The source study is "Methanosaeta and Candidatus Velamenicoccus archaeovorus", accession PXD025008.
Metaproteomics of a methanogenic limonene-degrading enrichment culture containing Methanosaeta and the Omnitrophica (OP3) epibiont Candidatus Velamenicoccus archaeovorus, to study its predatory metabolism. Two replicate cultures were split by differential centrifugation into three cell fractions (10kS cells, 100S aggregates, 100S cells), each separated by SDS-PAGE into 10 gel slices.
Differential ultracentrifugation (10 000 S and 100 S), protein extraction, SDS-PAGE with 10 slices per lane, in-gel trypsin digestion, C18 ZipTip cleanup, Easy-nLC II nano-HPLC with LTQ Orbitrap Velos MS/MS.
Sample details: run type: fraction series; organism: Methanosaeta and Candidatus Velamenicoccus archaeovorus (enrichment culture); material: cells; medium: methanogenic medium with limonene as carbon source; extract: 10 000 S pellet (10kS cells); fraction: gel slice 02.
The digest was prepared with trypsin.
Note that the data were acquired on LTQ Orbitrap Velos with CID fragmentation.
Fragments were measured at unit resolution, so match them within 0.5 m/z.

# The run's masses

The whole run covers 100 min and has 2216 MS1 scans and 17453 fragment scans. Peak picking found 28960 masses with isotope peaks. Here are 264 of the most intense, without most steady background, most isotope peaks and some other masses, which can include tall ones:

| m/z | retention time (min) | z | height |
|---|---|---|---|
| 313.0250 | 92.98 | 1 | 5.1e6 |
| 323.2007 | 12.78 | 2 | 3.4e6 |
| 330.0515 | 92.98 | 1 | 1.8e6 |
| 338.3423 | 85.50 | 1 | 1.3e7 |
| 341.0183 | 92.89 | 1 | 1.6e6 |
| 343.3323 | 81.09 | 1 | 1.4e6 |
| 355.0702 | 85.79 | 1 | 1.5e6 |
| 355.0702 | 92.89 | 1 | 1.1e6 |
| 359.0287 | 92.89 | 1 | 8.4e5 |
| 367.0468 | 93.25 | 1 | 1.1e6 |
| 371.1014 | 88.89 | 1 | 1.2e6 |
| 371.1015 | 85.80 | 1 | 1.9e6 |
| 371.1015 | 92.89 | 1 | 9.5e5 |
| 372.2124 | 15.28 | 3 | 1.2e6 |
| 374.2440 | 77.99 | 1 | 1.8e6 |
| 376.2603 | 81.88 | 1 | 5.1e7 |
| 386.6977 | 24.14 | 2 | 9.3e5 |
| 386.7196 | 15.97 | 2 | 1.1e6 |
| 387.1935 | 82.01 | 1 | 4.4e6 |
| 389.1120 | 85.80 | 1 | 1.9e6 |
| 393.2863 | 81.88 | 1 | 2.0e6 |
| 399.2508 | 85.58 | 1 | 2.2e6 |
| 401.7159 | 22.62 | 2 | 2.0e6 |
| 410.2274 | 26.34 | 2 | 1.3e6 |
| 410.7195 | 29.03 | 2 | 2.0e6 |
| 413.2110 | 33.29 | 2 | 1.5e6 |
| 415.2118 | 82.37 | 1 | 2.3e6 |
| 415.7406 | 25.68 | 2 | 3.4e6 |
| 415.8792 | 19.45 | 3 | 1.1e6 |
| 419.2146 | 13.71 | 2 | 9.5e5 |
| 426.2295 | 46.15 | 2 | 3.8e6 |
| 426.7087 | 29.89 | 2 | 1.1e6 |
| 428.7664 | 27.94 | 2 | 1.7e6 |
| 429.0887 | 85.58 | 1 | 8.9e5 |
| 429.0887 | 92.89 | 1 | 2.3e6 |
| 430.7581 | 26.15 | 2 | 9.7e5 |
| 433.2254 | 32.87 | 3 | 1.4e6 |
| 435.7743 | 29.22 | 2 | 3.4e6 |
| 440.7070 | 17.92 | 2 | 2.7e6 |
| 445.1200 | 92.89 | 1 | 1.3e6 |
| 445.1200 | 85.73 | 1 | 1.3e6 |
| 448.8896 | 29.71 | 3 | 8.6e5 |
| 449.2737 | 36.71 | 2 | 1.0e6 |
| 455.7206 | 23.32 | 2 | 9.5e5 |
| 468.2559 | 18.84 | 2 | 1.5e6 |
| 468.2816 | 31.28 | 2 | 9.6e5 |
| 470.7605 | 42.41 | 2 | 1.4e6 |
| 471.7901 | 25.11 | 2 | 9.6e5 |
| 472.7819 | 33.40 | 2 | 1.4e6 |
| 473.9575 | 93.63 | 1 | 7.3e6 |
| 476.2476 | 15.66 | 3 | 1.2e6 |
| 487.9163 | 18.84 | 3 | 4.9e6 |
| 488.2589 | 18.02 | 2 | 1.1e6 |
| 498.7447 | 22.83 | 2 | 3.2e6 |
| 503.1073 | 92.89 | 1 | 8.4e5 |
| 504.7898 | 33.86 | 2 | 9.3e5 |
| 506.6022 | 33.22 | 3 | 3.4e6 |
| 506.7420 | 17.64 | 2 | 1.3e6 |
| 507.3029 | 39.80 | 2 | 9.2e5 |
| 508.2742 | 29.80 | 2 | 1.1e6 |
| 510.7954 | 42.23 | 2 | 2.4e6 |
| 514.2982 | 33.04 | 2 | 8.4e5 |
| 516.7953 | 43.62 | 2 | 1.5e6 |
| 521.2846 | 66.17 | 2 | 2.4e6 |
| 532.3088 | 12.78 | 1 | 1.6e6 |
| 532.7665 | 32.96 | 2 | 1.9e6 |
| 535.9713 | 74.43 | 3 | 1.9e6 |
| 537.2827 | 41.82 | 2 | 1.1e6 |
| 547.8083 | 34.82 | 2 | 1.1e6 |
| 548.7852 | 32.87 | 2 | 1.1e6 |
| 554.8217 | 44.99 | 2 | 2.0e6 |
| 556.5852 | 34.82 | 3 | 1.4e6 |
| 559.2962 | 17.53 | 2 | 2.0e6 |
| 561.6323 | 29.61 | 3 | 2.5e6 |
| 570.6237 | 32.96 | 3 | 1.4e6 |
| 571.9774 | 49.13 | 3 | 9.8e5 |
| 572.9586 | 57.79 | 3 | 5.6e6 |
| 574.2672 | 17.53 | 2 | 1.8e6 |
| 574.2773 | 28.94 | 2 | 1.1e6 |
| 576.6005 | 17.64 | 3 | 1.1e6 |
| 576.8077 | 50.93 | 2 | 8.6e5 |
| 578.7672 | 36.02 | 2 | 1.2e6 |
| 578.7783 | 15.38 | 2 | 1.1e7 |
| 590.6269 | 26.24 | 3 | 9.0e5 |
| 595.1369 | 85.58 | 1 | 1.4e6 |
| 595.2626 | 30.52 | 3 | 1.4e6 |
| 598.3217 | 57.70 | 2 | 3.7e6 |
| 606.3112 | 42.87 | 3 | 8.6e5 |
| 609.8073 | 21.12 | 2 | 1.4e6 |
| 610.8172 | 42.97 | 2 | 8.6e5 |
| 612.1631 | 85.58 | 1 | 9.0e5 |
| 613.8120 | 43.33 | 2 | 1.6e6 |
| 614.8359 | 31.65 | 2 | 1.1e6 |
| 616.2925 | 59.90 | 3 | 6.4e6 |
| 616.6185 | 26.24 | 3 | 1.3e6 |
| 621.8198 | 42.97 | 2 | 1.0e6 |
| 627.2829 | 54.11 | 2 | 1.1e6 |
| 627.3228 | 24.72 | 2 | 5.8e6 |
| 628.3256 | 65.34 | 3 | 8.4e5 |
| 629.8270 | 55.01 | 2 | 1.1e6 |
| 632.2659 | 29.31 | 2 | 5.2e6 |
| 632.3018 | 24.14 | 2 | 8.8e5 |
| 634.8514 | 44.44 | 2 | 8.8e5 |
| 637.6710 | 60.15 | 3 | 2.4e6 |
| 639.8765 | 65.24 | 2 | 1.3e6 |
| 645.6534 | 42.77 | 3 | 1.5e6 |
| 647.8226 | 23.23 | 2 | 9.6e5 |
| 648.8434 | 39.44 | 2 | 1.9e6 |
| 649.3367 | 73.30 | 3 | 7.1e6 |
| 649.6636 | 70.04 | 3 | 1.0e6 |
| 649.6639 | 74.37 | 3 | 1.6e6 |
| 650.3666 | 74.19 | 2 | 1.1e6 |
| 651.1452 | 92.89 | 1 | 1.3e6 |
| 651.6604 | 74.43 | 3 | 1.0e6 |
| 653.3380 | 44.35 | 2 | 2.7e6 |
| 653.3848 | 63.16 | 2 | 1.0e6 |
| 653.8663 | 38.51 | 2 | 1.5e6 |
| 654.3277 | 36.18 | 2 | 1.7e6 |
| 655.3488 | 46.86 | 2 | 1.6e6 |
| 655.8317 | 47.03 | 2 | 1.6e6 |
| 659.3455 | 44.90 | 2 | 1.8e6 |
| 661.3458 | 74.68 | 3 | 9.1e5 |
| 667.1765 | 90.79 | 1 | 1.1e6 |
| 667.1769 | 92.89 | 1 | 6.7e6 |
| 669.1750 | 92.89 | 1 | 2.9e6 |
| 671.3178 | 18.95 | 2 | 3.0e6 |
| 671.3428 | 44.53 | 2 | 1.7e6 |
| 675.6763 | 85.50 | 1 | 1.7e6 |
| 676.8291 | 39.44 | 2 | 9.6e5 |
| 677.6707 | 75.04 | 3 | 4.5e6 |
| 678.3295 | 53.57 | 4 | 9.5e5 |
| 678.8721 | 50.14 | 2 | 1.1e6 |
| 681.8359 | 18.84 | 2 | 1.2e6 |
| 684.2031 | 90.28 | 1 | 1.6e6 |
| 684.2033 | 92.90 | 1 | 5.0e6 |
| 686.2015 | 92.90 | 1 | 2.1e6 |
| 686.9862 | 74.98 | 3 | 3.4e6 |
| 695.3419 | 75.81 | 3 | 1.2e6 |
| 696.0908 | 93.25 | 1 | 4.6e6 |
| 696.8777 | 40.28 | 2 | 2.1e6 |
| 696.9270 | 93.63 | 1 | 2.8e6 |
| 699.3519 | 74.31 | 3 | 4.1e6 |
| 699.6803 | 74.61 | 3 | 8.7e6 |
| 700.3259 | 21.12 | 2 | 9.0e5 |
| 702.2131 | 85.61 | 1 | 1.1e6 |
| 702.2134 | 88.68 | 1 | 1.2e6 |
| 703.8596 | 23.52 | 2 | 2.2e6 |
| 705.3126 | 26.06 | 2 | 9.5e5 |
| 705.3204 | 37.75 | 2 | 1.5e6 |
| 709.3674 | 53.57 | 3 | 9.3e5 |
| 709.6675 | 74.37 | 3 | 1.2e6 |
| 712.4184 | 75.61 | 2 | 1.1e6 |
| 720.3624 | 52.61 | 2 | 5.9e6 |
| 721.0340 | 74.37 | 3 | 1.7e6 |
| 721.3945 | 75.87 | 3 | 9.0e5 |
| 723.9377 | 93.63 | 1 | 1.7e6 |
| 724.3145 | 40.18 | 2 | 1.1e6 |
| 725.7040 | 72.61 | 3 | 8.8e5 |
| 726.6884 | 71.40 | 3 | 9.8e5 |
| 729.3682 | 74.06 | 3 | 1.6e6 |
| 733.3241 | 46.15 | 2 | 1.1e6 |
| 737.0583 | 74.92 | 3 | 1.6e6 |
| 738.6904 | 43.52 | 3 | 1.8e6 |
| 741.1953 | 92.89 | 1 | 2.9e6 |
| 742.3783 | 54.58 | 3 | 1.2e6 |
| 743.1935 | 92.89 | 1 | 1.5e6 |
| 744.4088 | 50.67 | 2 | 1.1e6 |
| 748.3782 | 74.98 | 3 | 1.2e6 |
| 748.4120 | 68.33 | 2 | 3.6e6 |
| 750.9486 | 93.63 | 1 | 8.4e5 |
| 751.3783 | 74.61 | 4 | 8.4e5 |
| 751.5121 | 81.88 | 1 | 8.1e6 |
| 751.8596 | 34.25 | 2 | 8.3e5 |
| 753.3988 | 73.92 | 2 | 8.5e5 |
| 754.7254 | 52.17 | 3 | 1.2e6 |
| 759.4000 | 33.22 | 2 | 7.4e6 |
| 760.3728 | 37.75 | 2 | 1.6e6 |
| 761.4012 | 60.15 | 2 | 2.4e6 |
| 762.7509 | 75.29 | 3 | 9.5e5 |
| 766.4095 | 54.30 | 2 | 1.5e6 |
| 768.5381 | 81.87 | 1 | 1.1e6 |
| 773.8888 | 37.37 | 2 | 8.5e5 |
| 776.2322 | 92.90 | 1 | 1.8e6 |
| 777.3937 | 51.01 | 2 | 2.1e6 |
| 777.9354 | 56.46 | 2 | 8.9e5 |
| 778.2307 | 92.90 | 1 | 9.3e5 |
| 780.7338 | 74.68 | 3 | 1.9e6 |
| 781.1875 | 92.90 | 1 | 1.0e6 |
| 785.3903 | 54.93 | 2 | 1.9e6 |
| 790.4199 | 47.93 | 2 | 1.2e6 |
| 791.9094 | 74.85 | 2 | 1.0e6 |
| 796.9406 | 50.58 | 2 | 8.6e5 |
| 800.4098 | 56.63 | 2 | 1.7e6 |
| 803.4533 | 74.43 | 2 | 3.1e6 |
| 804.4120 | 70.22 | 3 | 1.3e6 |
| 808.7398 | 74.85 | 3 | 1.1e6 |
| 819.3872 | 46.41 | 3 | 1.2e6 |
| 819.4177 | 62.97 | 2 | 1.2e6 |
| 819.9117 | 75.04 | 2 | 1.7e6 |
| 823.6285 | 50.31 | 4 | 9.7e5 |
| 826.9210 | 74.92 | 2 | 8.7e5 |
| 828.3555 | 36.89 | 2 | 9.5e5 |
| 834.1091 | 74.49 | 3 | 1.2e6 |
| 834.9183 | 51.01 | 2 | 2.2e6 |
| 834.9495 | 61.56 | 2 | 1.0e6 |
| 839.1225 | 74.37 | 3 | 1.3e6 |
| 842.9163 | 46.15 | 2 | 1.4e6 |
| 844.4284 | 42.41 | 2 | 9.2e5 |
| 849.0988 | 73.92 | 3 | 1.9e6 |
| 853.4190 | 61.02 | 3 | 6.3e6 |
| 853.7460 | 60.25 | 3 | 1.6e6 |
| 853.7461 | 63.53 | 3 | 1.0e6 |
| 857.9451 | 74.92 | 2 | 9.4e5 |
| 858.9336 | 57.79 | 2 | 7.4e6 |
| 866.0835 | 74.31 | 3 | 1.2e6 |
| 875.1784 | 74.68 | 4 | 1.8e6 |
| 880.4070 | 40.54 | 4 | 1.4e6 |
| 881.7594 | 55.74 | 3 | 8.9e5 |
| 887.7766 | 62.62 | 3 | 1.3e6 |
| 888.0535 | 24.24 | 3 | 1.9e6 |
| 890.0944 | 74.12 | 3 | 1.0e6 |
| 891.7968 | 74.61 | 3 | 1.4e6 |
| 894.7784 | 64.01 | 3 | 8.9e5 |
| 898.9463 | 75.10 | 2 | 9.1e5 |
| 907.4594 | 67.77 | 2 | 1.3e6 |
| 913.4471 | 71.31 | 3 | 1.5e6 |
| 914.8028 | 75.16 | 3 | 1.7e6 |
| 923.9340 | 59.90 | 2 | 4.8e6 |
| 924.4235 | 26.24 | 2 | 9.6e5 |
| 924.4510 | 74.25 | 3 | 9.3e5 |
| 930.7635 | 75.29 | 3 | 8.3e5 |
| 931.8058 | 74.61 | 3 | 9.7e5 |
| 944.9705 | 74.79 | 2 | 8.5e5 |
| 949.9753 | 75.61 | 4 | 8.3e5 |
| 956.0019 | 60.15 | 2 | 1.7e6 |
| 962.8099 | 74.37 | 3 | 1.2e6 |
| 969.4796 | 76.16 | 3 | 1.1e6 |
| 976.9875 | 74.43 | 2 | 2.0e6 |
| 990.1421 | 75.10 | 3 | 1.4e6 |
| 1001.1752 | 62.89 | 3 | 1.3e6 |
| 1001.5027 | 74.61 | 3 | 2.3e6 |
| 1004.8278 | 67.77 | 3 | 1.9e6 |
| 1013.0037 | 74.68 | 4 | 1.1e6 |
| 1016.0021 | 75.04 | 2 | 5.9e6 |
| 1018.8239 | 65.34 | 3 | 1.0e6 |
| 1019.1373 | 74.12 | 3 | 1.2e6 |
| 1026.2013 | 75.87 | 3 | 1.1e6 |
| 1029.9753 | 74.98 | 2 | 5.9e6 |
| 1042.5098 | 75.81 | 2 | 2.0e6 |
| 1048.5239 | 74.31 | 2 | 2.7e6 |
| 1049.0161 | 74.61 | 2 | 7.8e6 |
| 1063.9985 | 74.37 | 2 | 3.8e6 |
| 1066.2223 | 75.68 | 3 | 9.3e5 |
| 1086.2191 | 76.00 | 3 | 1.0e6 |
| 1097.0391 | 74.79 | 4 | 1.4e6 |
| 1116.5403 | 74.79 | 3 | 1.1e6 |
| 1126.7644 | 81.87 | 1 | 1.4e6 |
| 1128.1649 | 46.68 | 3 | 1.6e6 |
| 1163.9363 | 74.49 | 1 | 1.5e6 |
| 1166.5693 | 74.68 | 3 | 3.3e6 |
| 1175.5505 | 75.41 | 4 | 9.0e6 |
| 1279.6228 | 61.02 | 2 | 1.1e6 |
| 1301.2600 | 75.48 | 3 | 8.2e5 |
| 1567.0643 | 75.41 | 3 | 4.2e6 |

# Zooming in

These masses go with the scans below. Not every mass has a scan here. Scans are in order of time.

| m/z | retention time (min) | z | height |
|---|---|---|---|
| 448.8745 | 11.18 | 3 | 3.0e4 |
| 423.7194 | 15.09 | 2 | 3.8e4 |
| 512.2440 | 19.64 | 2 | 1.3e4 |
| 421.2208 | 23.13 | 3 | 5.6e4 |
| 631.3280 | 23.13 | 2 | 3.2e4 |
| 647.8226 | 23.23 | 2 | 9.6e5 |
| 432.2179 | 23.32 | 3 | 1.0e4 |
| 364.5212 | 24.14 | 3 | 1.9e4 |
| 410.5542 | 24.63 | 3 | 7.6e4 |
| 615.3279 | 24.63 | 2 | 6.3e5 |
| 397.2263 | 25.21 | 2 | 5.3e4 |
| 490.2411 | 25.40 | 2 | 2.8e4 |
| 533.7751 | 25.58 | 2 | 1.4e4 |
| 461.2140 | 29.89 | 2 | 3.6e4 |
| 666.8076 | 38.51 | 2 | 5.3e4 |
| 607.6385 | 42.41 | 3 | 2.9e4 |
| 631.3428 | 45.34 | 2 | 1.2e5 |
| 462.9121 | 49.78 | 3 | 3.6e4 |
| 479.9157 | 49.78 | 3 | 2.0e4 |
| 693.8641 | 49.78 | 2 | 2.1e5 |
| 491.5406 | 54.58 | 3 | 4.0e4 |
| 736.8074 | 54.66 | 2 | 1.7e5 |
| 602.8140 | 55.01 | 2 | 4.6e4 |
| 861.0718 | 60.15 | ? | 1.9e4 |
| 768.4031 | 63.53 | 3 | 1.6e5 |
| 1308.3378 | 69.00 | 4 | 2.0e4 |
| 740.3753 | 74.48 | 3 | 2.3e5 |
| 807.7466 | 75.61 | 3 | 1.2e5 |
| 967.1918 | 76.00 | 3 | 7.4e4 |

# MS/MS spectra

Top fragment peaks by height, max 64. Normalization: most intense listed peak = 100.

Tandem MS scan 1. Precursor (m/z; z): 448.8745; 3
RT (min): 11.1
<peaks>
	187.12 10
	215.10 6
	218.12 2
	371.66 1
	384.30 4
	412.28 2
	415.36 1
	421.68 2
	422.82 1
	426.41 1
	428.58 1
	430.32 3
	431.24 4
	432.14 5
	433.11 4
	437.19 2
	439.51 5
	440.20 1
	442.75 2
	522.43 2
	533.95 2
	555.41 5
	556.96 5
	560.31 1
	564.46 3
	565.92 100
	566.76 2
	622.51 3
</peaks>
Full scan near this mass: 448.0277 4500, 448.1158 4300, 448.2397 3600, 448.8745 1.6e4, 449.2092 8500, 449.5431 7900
Leading candidate: TLSM(ox)EPGHEEAK (prob. 90%)
Assigned peaks:
y7++: 384.30
y9++: 522.43
y10++: 565.92
y11++: 622.51
b2: 215.10
b10++: 564.46
b4-H2O: 431.24
a2: 187.12

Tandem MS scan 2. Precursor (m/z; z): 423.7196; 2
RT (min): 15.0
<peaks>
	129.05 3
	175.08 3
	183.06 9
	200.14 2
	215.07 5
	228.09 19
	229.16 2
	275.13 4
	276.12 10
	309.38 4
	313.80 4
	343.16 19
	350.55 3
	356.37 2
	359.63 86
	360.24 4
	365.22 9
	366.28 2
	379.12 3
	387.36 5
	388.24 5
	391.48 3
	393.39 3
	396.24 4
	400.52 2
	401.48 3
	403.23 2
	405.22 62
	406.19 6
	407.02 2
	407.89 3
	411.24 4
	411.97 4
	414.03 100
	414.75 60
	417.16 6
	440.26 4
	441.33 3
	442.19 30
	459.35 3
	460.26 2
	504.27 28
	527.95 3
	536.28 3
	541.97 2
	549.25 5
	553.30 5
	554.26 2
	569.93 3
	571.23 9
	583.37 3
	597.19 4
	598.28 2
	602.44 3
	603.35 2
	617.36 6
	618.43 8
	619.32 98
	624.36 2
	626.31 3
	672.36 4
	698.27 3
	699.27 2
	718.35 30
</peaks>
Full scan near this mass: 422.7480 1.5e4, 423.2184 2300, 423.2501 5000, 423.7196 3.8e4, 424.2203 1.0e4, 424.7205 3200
Leading candidate: GAVDVETR (prob. 99%)
Assigned peaks:
y1: 175.08
y2: 276.12
y3: 405.22
y4: 504.27
y5: 619.32
y6: 718.35
y6++: 359.63
b2: 129.05
b3: 228.09
b4: 343.16
b5: 442.19
b6: 571.23
b7: 672.36
b6-H2O: 553.30
a3: 200.14
precursor-H2O++: 414.75
y3 iso1: 406.19
b6-H2O iso1: 554.26

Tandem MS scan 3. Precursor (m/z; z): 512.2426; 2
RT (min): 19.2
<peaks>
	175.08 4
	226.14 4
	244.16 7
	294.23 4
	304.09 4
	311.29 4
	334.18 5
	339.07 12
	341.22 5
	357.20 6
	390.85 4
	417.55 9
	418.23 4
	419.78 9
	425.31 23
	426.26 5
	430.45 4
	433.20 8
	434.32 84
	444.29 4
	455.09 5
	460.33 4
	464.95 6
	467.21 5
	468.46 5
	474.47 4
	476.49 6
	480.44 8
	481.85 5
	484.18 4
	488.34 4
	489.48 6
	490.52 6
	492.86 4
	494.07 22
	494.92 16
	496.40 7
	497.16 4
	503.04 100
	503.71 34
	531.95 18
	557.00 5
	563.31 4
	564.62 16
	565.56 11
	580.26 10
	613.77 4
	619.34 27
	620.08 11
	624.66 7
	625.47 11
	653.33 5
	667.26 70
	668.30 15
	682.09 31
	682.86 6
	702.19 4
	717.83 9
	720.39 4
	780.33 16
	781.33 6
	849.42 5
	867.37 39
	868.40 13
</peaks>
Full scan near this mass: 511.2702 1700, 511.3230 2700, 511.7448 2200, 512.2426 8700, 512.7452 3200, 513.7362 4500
Leading candidate: GVSLSM(ox)EER (prob. 99%)
Assigned peaks:
y1: 175.08
y2: 304.09
y3: 433.20
y4: 580.26
y5: 667.26
y6: 780.33
y7: 867.37
y7++: 434.32
b3: 244.16
b4: 357.20
b5: 444.29
b7: 720.39
y7-H2O++: 425.31
b3-H2O: 226.14
precursor-H2O++: 503.04
y5 iso1: 668.30
y6 iso1: 781.33
y7 iso1: 868.40

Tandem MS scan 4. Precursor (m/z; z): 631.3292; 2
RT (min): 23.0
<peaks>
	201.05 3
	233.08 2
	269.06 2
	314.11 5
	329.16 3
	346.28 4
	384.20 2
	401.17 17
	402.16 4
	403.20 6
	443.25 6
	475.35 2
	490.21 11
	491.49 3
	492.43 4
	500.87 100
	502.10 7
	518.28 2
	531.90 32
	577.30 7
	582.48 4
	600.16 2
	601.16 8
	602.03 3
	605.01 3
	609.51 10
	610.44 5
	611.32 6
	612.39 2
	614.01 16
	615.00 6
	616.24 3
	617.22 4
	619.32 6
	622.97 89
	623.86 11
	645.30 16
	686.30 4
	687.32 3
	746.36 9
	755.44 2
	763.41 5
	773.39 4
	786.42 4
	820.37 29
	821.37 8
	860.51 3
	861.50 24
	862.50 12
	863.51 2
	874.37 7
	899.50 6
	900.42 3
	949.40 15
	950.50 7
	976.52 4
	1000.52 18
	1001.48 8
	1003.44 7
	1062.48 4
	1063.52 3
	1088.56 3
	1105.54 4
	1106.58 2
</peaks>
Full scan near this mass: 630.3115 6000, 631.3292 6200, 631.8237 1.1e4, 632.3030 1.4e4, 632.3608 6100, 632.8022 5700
Leading candidate: REDATNVLTSR (prob. 99%)
Assigned peaks:
y8: 861.50
y9: 976.52
y10: 1105.54
b3: 401.17
b7: 786.42
b8: 899.50
b9: 1000.52
b9++: 500.87
y3-NH3: 346.28
y7-NH3: 773.39
y10-NH3: 1088.56
b2-NH3: 269.06
b3-NH3: 384.20
b3 iso1: 402.16
y8 iso1: 862.50
b8 iso1: 900.42
b9 iso1: 1001.48
y10 iso1: 1106.58

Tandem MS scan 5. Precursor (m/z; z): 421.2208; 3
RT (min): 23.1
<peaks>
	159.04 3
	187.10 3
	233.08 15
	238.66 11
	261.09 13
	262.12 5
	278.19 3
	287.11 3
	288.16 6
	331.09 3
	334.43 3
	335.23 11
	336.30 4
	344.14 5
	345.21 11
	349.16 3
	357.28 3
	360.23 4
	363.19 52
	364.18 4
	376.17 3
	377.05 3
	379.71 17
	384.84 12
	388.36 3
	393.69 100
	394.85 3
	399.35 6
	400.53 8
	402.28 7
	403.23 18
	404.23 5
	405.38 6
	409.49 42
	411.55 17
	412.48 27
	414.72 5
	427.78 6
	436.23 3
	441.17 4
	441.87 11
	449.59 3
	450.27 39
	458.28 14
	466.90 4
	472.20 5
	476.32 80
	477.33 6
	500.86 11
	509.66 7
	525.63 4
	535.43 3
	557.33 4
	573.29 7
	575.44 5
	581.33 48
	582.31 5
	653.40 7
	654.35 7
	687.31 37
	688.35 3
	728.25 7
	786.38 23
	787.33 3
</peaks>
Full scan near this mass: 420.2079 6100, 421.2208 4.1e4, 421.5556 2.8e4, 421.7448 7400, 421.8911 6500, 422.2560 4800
Leading candidate: REDATNVLTSR (prob. 99%)
Assigned peaks:
y3: 363.19
y4: 476.32
y4++: 238.66
y5: 575.44
y5++: 288.16
b4: 472.20
b5: 573.29
b5++: 287.11
b6: 687.31
b6++: 344.14
b7: 786.38
b7++: 393.69
b8++: 450.27
b9++: 500.86
y4-H2O: 458.28
b6-H2O++: 335.23
b7-H2O++: 384.84
y6++ or y3-H2O: 345.21
y3 iso1: 364.18
y4 iso1: 477.33
b6 iso1: 688.35
b7 iso1: 787.33

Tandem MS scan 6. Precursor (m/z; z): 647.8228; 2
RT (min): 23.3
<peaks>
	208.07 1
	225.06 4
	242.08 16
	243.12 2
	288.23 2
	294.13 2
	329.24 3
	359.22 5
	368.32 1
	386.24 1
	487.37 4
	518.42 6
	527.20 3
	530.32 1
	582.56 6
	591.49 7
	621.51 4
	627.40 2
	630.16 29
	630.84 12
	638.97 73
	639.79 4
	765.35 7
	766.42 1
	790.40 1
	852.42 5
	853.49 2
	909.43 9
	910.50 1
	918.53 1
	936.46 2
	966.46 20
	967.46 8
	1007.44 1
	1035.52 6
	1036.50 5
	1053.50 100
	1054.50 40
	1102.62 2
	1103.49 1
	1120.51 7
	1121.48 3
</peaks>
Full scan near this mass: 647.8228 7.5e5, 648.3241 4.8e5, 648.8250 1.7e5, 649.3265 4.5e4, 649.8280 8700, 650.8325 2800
Leading candidate: LQSGGSDYQAIR (prob. 99%)
Assigned peaks:
y2: 288.23
y3: 359.22
y4: 487.37
y6: 765.35
y7: 852.42
y8: 909.43
y9: 966.46
y10: 1053.50
y10++: 527.20
y11++: 591.49
b2: 242.08
b3: 329.24
b4: 386.24
b6: 530.32
b9: 936.46
b10: 1007.44
b11: 1120.51
y10-H2O: 1035.52
y10-H2O++: 518.42
b2-NH3: 225.06
b11-H2O: 1102.62
precursor-H2O++: 638.97
y6 iso1: 766.42
y7 iso1: 853.49
y8 iso1: 910.50
y9 iso1: 967.46
y10 iso1: 1054.50
b11 iso1: 1121.48

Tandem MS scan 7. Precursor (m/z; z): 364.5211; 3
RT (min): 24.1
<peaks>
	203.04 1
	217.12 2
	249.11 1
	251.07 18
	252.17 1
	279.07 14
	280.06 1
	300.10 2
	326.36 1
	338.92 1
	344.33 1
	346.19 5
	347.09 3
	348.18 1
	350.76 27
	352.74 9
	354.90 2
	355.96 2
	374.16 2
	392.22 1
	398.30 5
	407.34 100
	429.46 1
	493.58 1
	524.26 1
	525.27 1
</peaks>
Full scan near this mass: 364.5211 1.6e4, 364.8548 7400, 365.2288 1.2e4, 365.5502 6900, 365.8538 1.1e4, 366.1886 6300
Leading candidate: DYITVHTSR (prob. 98%)
Assigned peaks:
y5++: 300.10
y6++: 350.76
y7++: 407.34
b2: 279.07
y3-NH3: 346.19
y7-H2O++: 398.30
b3-H2O: 374.16
a2 or y4++: 251.07

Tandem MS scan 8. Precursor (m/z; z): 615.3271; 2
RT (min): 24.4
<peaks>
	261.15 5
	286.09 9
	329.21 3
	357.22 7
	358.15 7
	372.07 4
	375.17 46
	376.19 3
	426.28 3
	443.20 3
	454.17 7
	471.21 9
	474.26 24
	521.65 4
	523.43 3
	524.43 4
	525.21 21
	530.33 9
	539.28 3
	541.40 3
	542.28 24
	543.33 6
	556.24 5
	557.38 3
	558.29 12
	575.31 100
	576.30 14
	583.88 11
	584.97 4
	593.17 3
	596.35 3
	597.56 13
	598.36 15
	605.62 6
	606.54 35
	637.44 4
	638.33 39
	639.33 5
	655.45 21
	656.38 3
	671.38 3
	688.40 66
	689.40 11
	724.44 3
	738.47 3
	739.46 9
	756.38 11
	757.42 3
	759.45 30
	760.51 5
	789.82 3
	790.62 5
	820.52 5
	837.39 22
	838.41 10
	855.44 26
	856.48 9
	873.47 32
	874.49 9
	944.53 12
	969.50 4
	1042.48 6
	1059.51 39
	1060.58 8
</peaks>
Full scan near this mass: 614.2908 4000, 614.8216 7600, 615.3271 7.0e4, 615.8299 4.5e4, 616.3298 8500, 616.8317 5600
Leading candidate: AVDANAITVNNK (prob. 99%)
Assigned peaks:
y2: 261.15
y3: 375.17
y4: 474.26
y5: 575.31
y6: 688.40
y7: 759.45
y8: 873.47
y9: 944.53
y10: 1059.51
y10++: 530.33
b3: 286.09
b5: 471.21
b6: 542.28
b7: 655.45
b8: 756.38
b9: 855.44
b10: 969.50
y5-NH3: 558.29
y6-NH3: 671.38
y10-NH3: 1042.48
b5-NH3: 454.17
b6-NH3: 525.21
b7-H2O: 637.44
b7-NH3: 638.33
b8-H2O: 738.47
b9-H2O: 837.39
a4: 329.21
a5: 443.20
precursor-H2O++: 606.54
y3 iso1: 376.19
b6 iso1: 543.33
y5 iso1: 576.30
b7-NH3 iso1: 639.33
b7 iso1: 656.38
y6 iso1: 689.40
b8 iso1: 757.42
y7 iso1: 760.51
y8 iso1: 874.49
y10 iso1: 1060.58

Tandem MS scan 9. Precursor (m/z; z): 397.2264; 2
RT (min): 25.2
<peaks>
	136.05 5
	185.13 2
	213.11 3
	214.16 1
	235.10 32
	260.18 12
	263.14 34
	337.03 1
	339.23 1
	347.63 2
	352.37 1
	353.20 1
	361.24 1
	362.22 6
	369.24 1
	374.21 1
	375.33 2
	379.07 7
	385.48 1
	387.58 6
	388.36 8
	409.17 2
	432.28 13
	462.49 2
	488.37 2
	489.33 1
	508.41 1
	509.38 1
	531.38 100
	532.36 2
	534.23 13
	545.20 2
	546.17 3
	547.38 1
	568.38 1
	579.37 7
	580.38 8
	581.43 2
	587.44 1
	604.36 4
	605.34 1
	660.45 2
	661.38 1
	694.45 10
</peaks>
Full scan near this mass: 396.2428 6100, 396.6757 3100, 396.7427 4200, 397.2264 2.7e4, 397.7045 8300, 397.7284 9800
Leading candidate: VYVGDLK (prob. 99%)
Assigned peaks:
y2: 260.18
y4: 432.28
y5: 531.38
y6: 694.45
b2: 263.14
b3: 362.22
b5: 534.23
a2: 235.10
precursor-H2O++: 388.36
imm(Y): 136.05
y5 iso1: 532.36

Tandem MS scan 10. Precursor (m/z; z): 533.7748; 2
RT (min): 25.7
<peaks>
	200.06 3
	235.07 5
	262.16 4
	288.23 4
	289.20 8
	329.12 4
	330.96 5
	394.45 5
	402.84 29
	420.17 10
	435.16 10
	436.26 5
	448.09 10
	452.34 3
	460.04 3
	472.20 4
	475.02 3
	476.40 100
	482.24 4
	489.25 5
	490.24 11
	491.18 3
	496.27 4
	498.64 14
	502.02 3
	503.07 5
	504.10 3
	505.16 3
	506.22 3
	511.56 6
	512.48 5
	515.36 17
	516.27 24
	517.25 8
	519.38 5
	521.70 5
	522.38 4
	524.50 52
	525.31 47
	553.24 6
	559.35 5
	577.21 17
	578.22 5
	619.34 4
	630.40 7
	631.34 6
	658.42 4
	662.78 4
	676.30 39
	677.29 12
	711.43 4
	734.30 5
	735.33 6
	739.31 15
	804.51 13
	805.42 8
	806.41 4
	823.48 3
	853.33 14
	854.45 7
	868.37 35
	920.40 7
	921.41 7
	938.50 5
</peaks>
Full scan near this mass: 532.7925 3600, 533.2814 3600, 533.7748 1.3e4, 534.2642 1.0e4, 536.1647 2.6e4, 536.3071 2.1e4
Leading candidate: DFKVESVDK (prob. 99%)
Assigned peaks:
y2: 262.16
y4: 448.09
y5: 577.21
y5++: 289.20
y6: 676.30
y7: 804.51
y7++: 402.84
y8++: 476.40
b4: 490.24
b5: 619.34
b7: 805.42
b8: 920.40
b4-H2O: 472.20
a2: 235.07
precursor-H2O++: 524.50
b4 iso1: 491.18
y5 iso1: 578.22
y6 iso1: 677.29
b7 iso1: 806.41

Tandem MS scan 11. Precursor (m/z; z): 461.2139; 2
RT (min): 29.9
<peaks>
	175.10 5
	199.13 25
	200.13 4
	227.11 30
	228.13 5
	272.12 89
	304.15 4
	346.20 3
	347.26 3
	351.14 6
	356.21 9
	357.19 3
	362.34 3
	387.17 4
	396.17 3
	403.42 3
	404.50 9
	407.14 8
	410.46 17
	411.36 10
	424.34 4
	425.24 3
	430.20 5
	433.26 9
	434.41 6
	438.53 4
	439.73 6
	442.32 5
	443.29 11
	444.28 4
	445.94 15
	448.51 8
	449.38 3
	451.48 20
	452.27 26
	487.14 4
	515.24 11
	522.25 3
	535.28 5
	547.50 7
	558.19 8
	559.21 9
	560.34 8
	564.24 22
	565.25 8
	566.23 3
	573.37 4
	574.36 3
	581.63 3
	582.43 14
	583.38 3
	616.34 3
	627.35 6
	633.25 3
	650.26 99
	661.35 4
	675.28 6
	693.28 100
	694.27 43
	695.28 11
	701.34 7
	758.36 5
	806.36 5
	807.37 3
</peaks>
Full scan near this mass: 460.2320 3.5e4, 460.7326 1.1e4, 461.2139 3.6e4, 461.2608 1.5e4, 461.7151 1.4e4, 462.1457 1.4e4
Leading candidate: YGWQDPR (prob. 99%)
Assigned peaks:
y1: 175.10
y2: 272.12
y3: 387.17
y4: 515.24
y5: 701.34
y6: 758.36
b3: 407.14
b4: 535.28
b5: 650.26
b5-NH3: 633.25
precursor-H2O++: 452.27

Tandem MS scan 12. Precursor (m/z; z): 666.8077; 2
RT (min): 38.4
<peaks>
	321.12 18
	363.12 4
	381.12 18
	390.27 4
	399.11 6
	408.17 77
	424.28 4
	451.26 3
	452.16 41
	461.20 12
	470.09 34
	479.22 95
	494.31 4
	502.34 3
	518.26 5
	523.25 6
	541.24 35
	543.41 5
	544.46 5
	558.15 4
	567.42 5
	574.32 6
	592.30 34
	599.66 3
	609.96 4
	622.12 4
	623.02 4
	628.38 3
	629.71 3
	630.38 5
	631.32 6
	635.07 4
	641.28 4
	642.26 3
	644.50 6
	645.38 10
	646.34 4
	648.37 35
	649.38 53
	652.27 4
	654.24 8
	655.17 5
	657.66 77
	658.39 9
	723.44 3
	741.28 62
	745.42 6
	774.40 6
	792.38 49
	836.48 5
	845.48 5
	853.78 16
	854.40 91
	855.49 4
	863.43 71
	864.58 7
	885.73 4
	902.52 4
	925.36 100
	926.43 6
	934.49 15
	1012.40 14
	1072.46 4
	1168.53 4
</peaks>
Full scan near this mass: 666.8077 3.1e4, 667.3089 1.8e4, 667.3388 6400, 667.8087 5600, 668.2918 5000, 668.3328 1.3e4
Leading candidate: (pyro)-QGETAAEAIASC(pam)K (prob. 99%)
Assigned peaks:
y2: 321.12
y3: 408.17
y4: 479.22
y5: 592.30
y7: 792.38
y8: 863.43
y9: 934.49
y10++: 518.26
b4: 399.11
b5: 470.09
b6: 541.24
b8: 741.28
b9: 854.40
b10: 925.36
b11: 1012.40
y3-H2O: 390.27
y4-H2O: 461.20
y5-H2O: 574.32
y6-H2O: 645.38
y7-H2O: 774.40
y8-H2O: 845.48
b4-H2O: 381.12
b5-H2O: 452.16
b6-H2O: 523.25
b7-H2O: 652.27
b12-H2O: 1168.53
precursor-H2O++: 657.66
b9 iso1: 855.49
y8 iso1: 864.58
b10 iso1: 926.43

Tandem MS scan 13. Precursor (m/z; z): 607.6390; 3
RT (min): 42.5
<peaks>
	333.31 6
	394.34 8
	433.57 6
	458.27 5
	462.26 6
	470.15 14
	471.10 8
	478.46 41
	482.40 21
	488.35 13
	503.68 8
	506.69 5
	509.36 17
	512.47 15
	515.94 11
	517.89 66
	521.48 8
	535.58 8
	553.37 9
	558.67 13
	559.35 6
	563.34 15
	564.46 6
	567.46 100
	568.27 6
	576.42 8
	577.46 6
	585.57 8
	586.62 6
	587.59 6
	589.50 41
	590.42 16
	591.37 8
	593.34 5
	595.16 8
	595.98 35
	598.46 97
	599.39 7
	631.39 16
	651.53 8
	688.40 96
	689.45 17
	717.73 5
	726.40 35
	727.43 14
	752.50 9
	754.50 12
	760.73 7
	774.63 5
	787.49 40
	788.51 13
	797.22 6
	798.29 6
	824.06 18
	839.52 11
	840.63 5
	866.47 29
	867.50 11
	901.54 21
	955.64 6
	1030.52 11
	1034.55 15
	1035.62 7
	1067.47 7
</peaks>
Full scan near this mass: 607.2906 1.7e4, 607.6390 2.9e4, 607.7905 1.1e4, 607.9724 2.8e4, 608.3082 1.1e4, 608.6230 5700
Leading candidate: RSDVFFNPAVGDQNVR (prob. 99%)
Assigned peaks:
y5: 631.39
y6: 688.40
y7: 787.49
y7++: 394.34
y9: 955.64
y9++: 478.46
b4: 458.27
b6: 752.50
b7: 866.47
b8++: 482.40
b9: 1034.55
b9++: 517.89
b10++: 567.46
b11++: 595.98
b14++: 774.63
b15++ or y15-H2O++: 824.06
y6 iso1: 689.45
y7 iso1: 788.51
b7 iso1: 867.50
b9 iso1: 1035.62

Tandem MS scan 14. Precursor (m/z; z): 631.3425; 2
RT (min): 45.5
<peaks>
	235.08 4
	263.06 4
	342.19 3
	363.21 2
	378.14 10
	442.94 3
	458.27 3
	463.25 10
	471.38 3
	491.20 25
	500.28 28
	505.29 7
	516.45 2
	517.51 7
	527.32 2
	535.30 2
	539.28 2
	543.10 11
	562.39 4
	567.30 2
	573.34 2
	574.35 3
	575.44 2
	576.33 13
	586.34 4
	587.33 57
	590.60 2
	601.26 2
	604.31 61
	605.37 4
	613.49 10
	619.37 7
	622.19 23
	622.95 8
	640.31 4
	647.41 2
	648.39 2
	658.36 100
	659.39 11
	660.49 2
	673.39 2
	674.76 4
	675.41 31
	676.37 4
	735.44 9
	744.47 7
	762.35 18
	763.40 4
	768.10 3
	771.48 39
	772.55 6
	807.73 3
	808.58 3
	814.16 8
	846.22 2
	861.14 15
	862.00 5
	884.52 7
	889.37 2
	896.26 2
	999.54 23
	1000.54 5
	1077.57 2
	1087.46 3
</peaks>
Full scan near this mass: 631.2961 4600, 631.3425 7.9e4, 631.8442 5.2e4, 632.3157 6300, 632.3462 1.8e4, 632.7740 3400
Leading candidate: YVDLIASPEVR (prob. 99%)
Assigned peaks:
y4: 500.28
y5: 587.33
y6: 658.36
y7: 771.48
y8: 884.52
y9: 999.54
b2: 263.06
b3: 378.14
b4: 491.20
b5: 604.31
b6: 675.41
b7: 762.35
y6-H2O: 640.31
b5-H2O: 586.34
b7-H2O: 744.47
a2: 235.08
a4: 463.25
a5: 576.33
a6: 647.41
precursor-H2O++: 622.19
b5 iso1: 605.37
y6 iso1: 659.39
b6 iso1: 676.37
b7 iso1: 763.40
y7 iso1: 772.55
y9 iso1: 1000.54

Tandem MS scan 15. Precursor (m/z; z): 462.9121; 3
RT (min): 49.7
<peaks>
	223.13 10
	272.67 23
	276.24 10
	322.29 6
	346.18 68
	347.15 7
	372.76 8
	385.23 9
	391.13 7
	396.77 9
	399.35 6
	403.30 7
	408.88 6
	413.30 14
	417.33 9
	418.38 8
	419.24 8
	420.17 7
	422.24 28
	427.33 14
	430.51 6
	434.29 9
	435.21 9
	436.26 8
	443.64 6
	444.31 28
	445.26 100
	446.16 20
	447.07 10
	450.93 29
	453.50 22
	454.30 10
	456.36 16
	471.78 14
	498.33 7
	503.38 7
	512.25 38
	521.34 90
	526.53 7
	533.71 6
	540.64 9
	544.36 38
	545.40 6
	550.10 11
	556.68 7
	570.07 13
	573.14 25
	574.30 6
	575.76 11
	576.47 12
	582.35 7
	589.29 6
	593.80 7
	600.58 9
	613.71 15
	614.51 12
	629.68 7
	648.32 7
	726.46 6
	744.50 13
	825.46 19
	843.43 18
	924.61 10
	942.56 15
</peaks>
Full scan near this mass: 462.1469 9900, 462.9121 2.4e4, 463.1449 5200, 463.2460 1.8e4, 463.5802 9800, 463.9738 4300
Leading candidate: EASDLDLVVVGNR (prob. 99%)
Assigned peaks:
y3: 346.18
y4: 445.26
y4++: 223.13
y5: 544.36
y5++: 272.67
y6++: 322.29
y11++: 593.80
b4: 403.30
b7: 744.50
b7++: 372.76
b8: 843.43
b8++: 422.24
b9: 942.56
b9++: 471.78
b10++: 521.34
b4-H2O: 385.23
b5-H2O: 498.33
b8-H2O: 825.46
b8-H2O++: 413.30
b10-H2O++: 512.25
y8-H2O++ or y4-H2O: 427.33
b11++ or y10++: 550.10
y4 iso1: 446.16
y5 iso1: 545.40

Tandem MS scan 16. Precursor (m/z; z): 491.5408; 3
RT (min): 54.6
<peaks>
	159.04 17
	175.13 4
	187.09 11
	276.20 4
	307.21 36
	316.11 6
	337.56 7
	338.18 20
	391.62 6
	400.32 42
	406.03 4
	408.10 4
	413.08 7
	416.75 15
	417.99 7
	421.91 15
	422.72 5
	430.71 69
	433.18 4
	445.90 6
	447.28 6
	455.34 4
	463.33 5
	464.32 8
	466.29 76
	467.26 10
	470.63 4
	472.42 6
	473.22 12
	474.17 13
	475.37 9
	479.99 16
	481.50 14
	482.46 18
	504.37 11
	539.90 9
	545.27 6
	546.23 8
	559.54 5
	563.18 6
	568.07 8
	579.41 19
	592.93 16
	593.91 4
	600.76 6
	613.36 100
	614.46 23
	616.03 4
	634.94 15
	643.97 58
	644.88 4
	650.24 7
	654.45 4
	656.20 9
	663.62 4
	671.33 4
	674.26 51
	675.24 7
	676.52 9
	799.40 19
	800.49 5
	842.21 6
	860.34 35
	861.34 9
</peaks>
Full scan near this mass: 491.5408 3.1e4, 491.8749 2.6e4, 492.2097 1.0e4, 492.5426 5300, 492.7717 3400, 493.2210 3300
Leading candidate: DAEDDQWFQYR (prob. 99%)
Assigned peaks:
y1: 175.13
y2: 338.18
y3: 466.29
y4: 613.36
y4++: 307.21
y5: 799.40
y5++: 400.32
y6++: 464.32
y8++: 579.41
y9++: 643.97
b2: 187.09
b3: 316.11
b5: 546.23
b6: 674.26
b7: 860.34
b7++: 430.71
b8++: 504.37
y9-H2O++: 634.94
b6-H2O: 656.20
b7-H2O++: 421.91
y3 iso1: 467.26
y4 iso1: 614.46
b6 iso1: 675.24
y5 iso1: 800.49
b7 iso1: 861.34

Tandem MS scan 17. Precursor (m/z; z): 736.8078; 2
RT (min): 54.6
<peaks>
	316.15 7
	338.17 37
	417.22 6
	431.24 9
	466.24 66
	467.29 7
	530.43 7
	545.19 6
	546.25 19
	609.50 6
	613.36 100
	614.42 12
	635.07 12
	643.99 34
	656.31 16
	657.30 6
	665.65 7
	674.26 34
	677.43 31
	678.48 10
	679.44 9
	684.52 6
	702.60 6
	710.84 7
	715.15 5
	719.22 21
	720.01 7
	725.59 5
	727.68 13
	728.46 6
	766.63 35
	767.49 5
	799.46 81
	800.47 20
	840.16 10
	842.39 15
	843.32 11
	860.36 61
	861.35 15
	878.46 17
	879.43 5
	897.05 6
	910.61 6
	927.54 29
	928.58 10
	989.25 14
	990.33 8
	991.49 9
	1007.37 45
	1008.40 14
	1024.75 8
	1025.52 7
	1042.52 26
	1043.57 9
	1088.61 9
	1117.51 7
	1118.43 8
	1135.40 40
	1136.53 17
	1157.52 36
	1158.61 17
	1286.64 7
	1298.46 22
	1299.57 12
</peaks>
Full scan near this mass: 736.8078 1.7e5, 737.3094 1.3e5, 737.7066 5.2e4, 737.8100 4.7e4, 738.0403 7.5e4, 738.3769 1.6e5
Same neutral mass as scan 16, in a different charge state and at about the same time. The peaks in common include scan 16's b5, b6, b7, y2, y3, y4, y5 and y9++.
Leading candidate: DAEDDQWFQYR (prob. 99%)
Assigned peaks:
y2: 338.17
y3: 466.24
y4: 613.36
y5: 799.46
y6: 927.54
y7: 1042.52
y8: 1157.52
y9: 1286.64
y9++: 643.99
b3: 316.15
b4: 431.24
b5: 546.25
b6: 674.26
b7: 860.36
b8: 1007.37
b9: 1135.40
b10: 1298.46
b6-H2O: 656.31
b7-H2O: 842.39
b9-H2O: 1117.51
b9-NH3: 1118.43
precursor-H2O++: 727.68
y3 iso1: 467.29
y4 iso1: 614.42
y5 iso1: 800.47
b7 iso1: 861.35
y6 iso1: 928.58
b8 iso1: 1008.40
y7 iso1: 1043.57
b9 iso1: 1136.53
y8 iso1: 1158.61
b10 iso1: 1299.57

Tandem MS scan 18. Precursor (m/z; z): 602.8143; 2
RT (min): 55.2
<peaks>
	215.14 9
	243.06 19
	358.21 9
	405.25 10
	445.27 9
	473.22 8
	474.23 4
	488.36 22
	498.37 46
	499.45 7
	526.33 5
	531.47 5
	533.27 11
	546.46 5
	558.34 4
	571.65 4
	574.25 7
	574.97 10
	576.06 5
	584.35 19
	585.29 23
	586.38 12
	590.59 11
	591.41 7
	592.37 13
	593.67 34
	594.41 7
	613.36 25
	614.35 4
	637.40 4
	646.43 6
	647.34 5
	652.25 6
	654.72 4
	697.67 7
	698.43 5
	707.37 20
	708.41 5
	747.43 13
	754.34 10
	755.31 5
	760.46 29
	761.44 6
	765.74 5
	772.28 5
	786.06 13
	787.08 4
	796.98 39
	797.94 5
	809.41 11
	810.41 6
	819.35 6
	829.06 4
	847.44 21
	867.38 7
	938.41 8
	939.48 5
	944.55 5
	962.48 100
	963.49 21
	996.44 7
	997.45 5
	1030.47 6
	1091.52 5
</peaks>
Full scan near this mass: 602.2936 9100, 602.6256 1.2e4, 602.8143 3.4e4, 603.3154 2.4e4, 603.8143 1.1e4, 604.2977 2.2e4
Leading candidate: IEDSFDPLLR (prob. 99%)
Assigned peaks:
y4: 498.37
y5: 613.36
y6: 760.46
y7: 847.44
y8: 962.48
y9: 1091.52
y9++: 546.46
b2: 243.06
b3: 358.21
b4: 445.27
b5: 592.37
b6: 707.37
b9: 1030.47
y8-H2O: 944.55
b5-H2O: 574.25
a2: 215.14
precursor-H2O++: 593.67
y4 iso1: 499.45
y5 iso1: 614.35
b6 iso1: 708.41
y6 iso1: 761.44
y8 iso1: 963.49

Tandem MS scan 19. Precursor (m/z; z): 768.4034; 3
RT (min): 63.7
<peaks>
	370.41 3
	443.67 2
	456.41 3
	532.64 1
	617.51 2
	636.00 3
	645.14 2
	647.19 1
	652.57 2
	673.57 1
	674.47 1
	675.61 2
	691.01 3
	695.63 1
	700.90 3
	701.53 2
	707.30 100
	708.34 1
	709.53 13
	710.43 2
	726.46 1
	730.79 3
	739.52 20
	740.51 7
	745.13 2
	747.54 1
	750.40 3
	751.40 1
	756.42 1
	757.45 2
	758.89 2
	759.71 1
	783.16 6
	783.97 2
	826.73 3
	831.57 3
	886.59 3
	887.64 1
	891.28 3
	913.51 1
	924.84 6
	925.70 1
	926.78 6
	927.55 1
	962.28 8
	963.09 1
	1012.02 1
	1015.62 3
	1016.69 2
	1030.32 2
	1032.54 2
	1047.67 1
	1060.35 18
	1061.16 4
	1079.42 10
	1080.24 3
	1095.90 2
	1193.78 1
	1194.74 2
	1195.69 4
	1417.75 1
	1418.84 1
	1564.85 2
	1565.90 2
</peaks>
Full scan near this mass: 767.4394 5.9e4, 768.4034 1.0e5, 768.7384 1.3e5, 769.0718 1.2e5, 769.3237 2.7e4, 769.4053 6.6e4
Leading candidate: IAPVAAEYDKTEEFPWPIVK (prob. 99%)
Assigned peaks:
y4: 456.41
y6: 739.52
y6++: 370.41
y7: 886.59
y8: 1015.62
y13++: 826.73
y14++: 891.28
y15++: 926.78
y16++: 962.28
y18++: 1060.35
y18+++: 707.30
y19+++: 730.79
b12++: 645.14
b13++: 709.53
b14++: 783.16
b15++: 831.57
b16++: 924.84
b19++: 1079.42
y6 iso1: 740.51
y7 iso1: 887.64
y8 iso1: 1016.69

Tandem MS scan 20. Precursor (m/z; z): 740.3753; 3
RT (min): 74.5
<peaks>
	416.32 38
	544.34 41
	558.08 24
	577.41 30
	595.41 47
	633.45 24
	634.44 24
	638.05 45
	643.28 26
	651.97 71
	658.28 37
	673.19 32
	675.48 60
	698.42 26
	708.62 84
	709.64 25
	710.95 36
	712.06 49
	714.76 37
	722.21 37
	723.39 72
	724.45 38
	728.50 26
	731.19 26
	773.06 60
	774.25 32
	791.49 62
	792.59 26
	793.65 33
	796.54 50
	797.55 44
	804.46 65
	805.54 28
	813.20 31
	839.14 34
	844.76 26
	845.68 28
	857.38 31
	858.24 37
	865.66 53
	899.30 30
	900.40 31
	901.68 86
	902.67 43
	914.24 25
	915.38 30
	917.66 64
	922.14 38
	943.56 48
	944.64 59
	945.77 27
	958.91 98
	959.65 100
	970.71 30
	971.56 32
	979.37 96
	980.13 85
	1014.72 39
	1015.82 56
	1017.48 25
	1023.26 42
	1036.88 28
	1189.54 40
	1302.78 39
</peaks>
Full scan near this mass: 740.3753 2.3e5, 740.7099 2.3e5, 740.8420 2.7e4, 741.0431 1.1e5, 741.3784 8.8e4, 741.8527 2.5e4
Leading candidate: NFDLSDVQAQAILEMQLQR (prob. 99%)
Assigned peaks:
y3: 416.32
y4: 544.34
y5: 675.48
y6: 804.46
y7: 917.66
y15++: 865.66
y16++: 922.14
b5: 577.41
b7: 791.49
b11++: 595.41
b12: 1302.78
b12++: 651.97
b13++: 708.62
b14++: 773.06
b18++: 1023.26
y17-H2O++: 970.71
b7 iso1: 792.59
y6 iso1: 805.54

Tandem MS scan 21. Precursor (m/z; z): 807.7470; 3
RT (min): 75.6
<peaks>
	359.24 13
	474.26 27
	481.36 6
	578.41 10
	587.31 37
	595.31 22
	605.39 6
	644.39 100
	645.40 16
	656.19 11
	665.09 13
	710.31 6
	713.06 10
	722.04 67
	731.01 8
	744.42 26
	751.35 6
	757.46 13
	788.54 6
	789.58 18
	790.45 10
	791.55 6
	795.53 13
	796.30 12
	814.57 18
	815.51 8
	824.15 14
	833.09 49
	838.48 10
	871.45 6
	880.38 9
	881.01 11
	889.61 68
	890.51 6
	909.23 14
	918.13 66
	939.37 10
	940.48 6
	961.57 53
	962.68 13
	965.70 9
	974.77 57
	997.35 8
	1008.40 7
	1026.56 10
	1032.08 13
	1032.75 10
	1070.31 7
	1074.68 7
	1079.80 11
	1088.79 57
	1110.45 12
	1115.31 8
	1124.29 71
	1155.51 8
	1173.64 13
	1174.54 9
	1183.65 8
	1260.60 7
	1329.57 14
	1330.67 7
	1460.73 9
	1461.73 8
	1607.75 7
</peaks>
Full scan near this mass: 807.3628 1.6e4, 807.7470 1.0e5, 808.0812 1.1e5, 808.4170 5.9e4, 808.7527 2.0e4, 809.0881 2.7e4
Leading candidate: SPPEALDQTSFSSLFGLGLDLAR (prob. 99%)
Assigned peaks:
y3: 359.24
y4: 474.26
y5: 587.31
y6: 644.39
y7: 757.46
y8: 814.57
y9: 961.57
y9++: 481.36
y10: 1074.68
b6: 595.31
b7: 710.31
b8: 838.48
b9: 939.37
b10: 1026.56
b11: 1173.64
b12: 1260.60
b14: 1460.73
b14++: 731.01
b15: 1607.75
b16++: 833.09
b17++: 889.61
b18++: 918.13
b19++: 974.77
b20++: 1032.08
b21++: 1088.79
b22++: 1124.29
b10-H2O: 1008.40
b11-H2O: 1155.51
b11-H2O++: 578.41
b13-H2O: 1329.57
b14-H2O++: 722.04
b15-H2O++: 795.53
b16-H2O++: 824.15
b17-H2O++: 880.38
b18-H2O++: 909.23
b19-H2O++: 965.70
b21-H2O++: 1079.80
y6 iso1: 645.40
y8 iso1: 815.51
b9 iso1: 940.48
y9 iso1: 962.68
b11 iso1: 1174.54
b13-H2O iso1: 1330.67
b14 iso1: 1461.73

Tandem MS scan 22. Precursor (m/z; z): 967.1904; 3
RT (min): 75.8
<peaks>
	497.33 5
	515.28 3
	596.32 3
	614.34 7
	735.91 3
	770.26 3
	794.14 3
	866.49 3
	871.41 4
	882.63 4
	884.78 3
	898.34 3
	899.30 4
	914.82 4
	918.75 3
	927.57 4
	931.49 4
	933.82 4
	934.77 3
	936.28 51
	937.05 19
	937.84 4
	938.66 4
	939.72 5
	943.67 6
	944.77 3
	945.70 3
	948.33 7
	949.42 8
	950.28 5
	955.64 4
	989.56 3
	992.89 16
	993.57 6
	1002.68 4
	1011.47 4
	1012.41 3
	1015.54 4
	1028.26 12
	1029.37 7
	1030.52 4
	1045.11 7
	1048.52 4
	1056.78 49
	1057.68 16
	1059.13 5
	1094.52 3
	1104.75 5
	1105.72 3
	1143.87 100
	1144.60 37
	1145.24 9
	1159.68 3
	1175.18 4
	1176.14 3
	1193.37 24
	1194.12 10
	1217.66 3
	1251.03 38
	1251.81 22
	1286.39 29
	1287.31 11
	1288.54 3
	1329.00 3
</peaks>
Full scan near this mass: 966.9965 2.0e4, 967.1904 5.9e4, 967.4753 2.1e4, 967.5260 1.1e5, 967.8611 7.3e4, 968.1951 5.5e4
Leading candidate: TGGLADVC(pam)GALPQELDALGHEVVLILPK (prob. 90%)
Assigned peaks:
y10: 1104.75
y11: 1217.66
y17++: 936.28
y18++: 992.89
y19++: 1028.26
y20++: 1056.78
y21++: 1143.87
y22++: 1193.37
y23++: 1251.03
y24++: 1286.39
b6: 515.28
b7: 614.34
b6-H2O: 497.33
b7-H2O: 596.32
b11-H2O: 1011.47
b11-H2O iso1: 1012.41
y10 iso1: 1105.72

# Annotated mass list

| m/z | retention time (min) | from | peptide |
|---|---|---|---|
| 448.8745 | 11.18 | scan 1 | TLSM(ox)EPGHEEAK |
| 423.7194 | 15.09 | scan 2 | GAVDVETR |
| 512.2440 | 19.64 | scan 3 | GVSLSM(ox)EER |
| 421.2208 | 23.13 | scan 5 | REDATNVLTSR |
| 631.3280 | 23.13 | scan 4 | REDATNVLTSR |
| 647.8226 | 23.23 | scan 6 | LQSGGSDYQAIR |
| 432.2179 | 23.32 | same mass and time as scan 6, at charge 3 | LQSGGSDYQAIR |
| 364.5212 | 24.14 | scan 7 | DYITVHTSR |
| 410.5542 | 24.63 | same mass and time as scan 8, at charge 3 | AVDANAITVNNK |
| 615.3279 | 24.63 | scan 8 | AVDANAITVNNK |
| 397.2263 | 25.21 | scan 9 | VYVGDLK |
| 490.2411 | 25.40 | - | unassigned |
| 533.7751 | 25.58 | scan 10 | DFKVESVDK |
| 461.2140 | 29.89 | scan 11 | YGWQDPR |
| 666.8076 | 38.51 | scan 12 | (pyro)-QGETAAEAIASC(pam)K |
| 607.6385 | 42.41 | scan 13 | RSDVFFNPAVGDQNVR |
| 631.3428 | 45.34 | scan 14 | YVDLIASPEVR |
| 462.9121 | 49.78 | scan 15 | EASDLDLVVVGNR |
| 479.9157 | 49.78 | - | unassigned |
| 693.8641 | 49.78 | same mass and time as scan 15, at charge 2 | EASDLDLVVVGNR |
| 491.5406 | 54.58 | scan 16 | DAEDDQWFQYR |
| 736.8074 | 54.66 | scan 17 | DAEDDQWFQYR |
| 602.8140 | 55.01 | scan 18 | IEDSFDPLLR |
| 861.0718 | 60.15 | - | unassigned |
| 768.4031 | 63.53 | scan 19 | IAPVAAEYDKTEEFPWPIVK |
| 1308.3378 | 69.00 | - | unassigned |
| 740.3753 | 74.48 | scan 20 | NFDLSDVQAQAILEMQLQR |
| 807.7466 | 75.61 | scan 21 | SPPEALDQTSFSSLFGLGLDLAR |
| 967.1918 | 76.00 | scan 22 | TGGLADVC(pam)GALPQELDALGHEVVLILPK |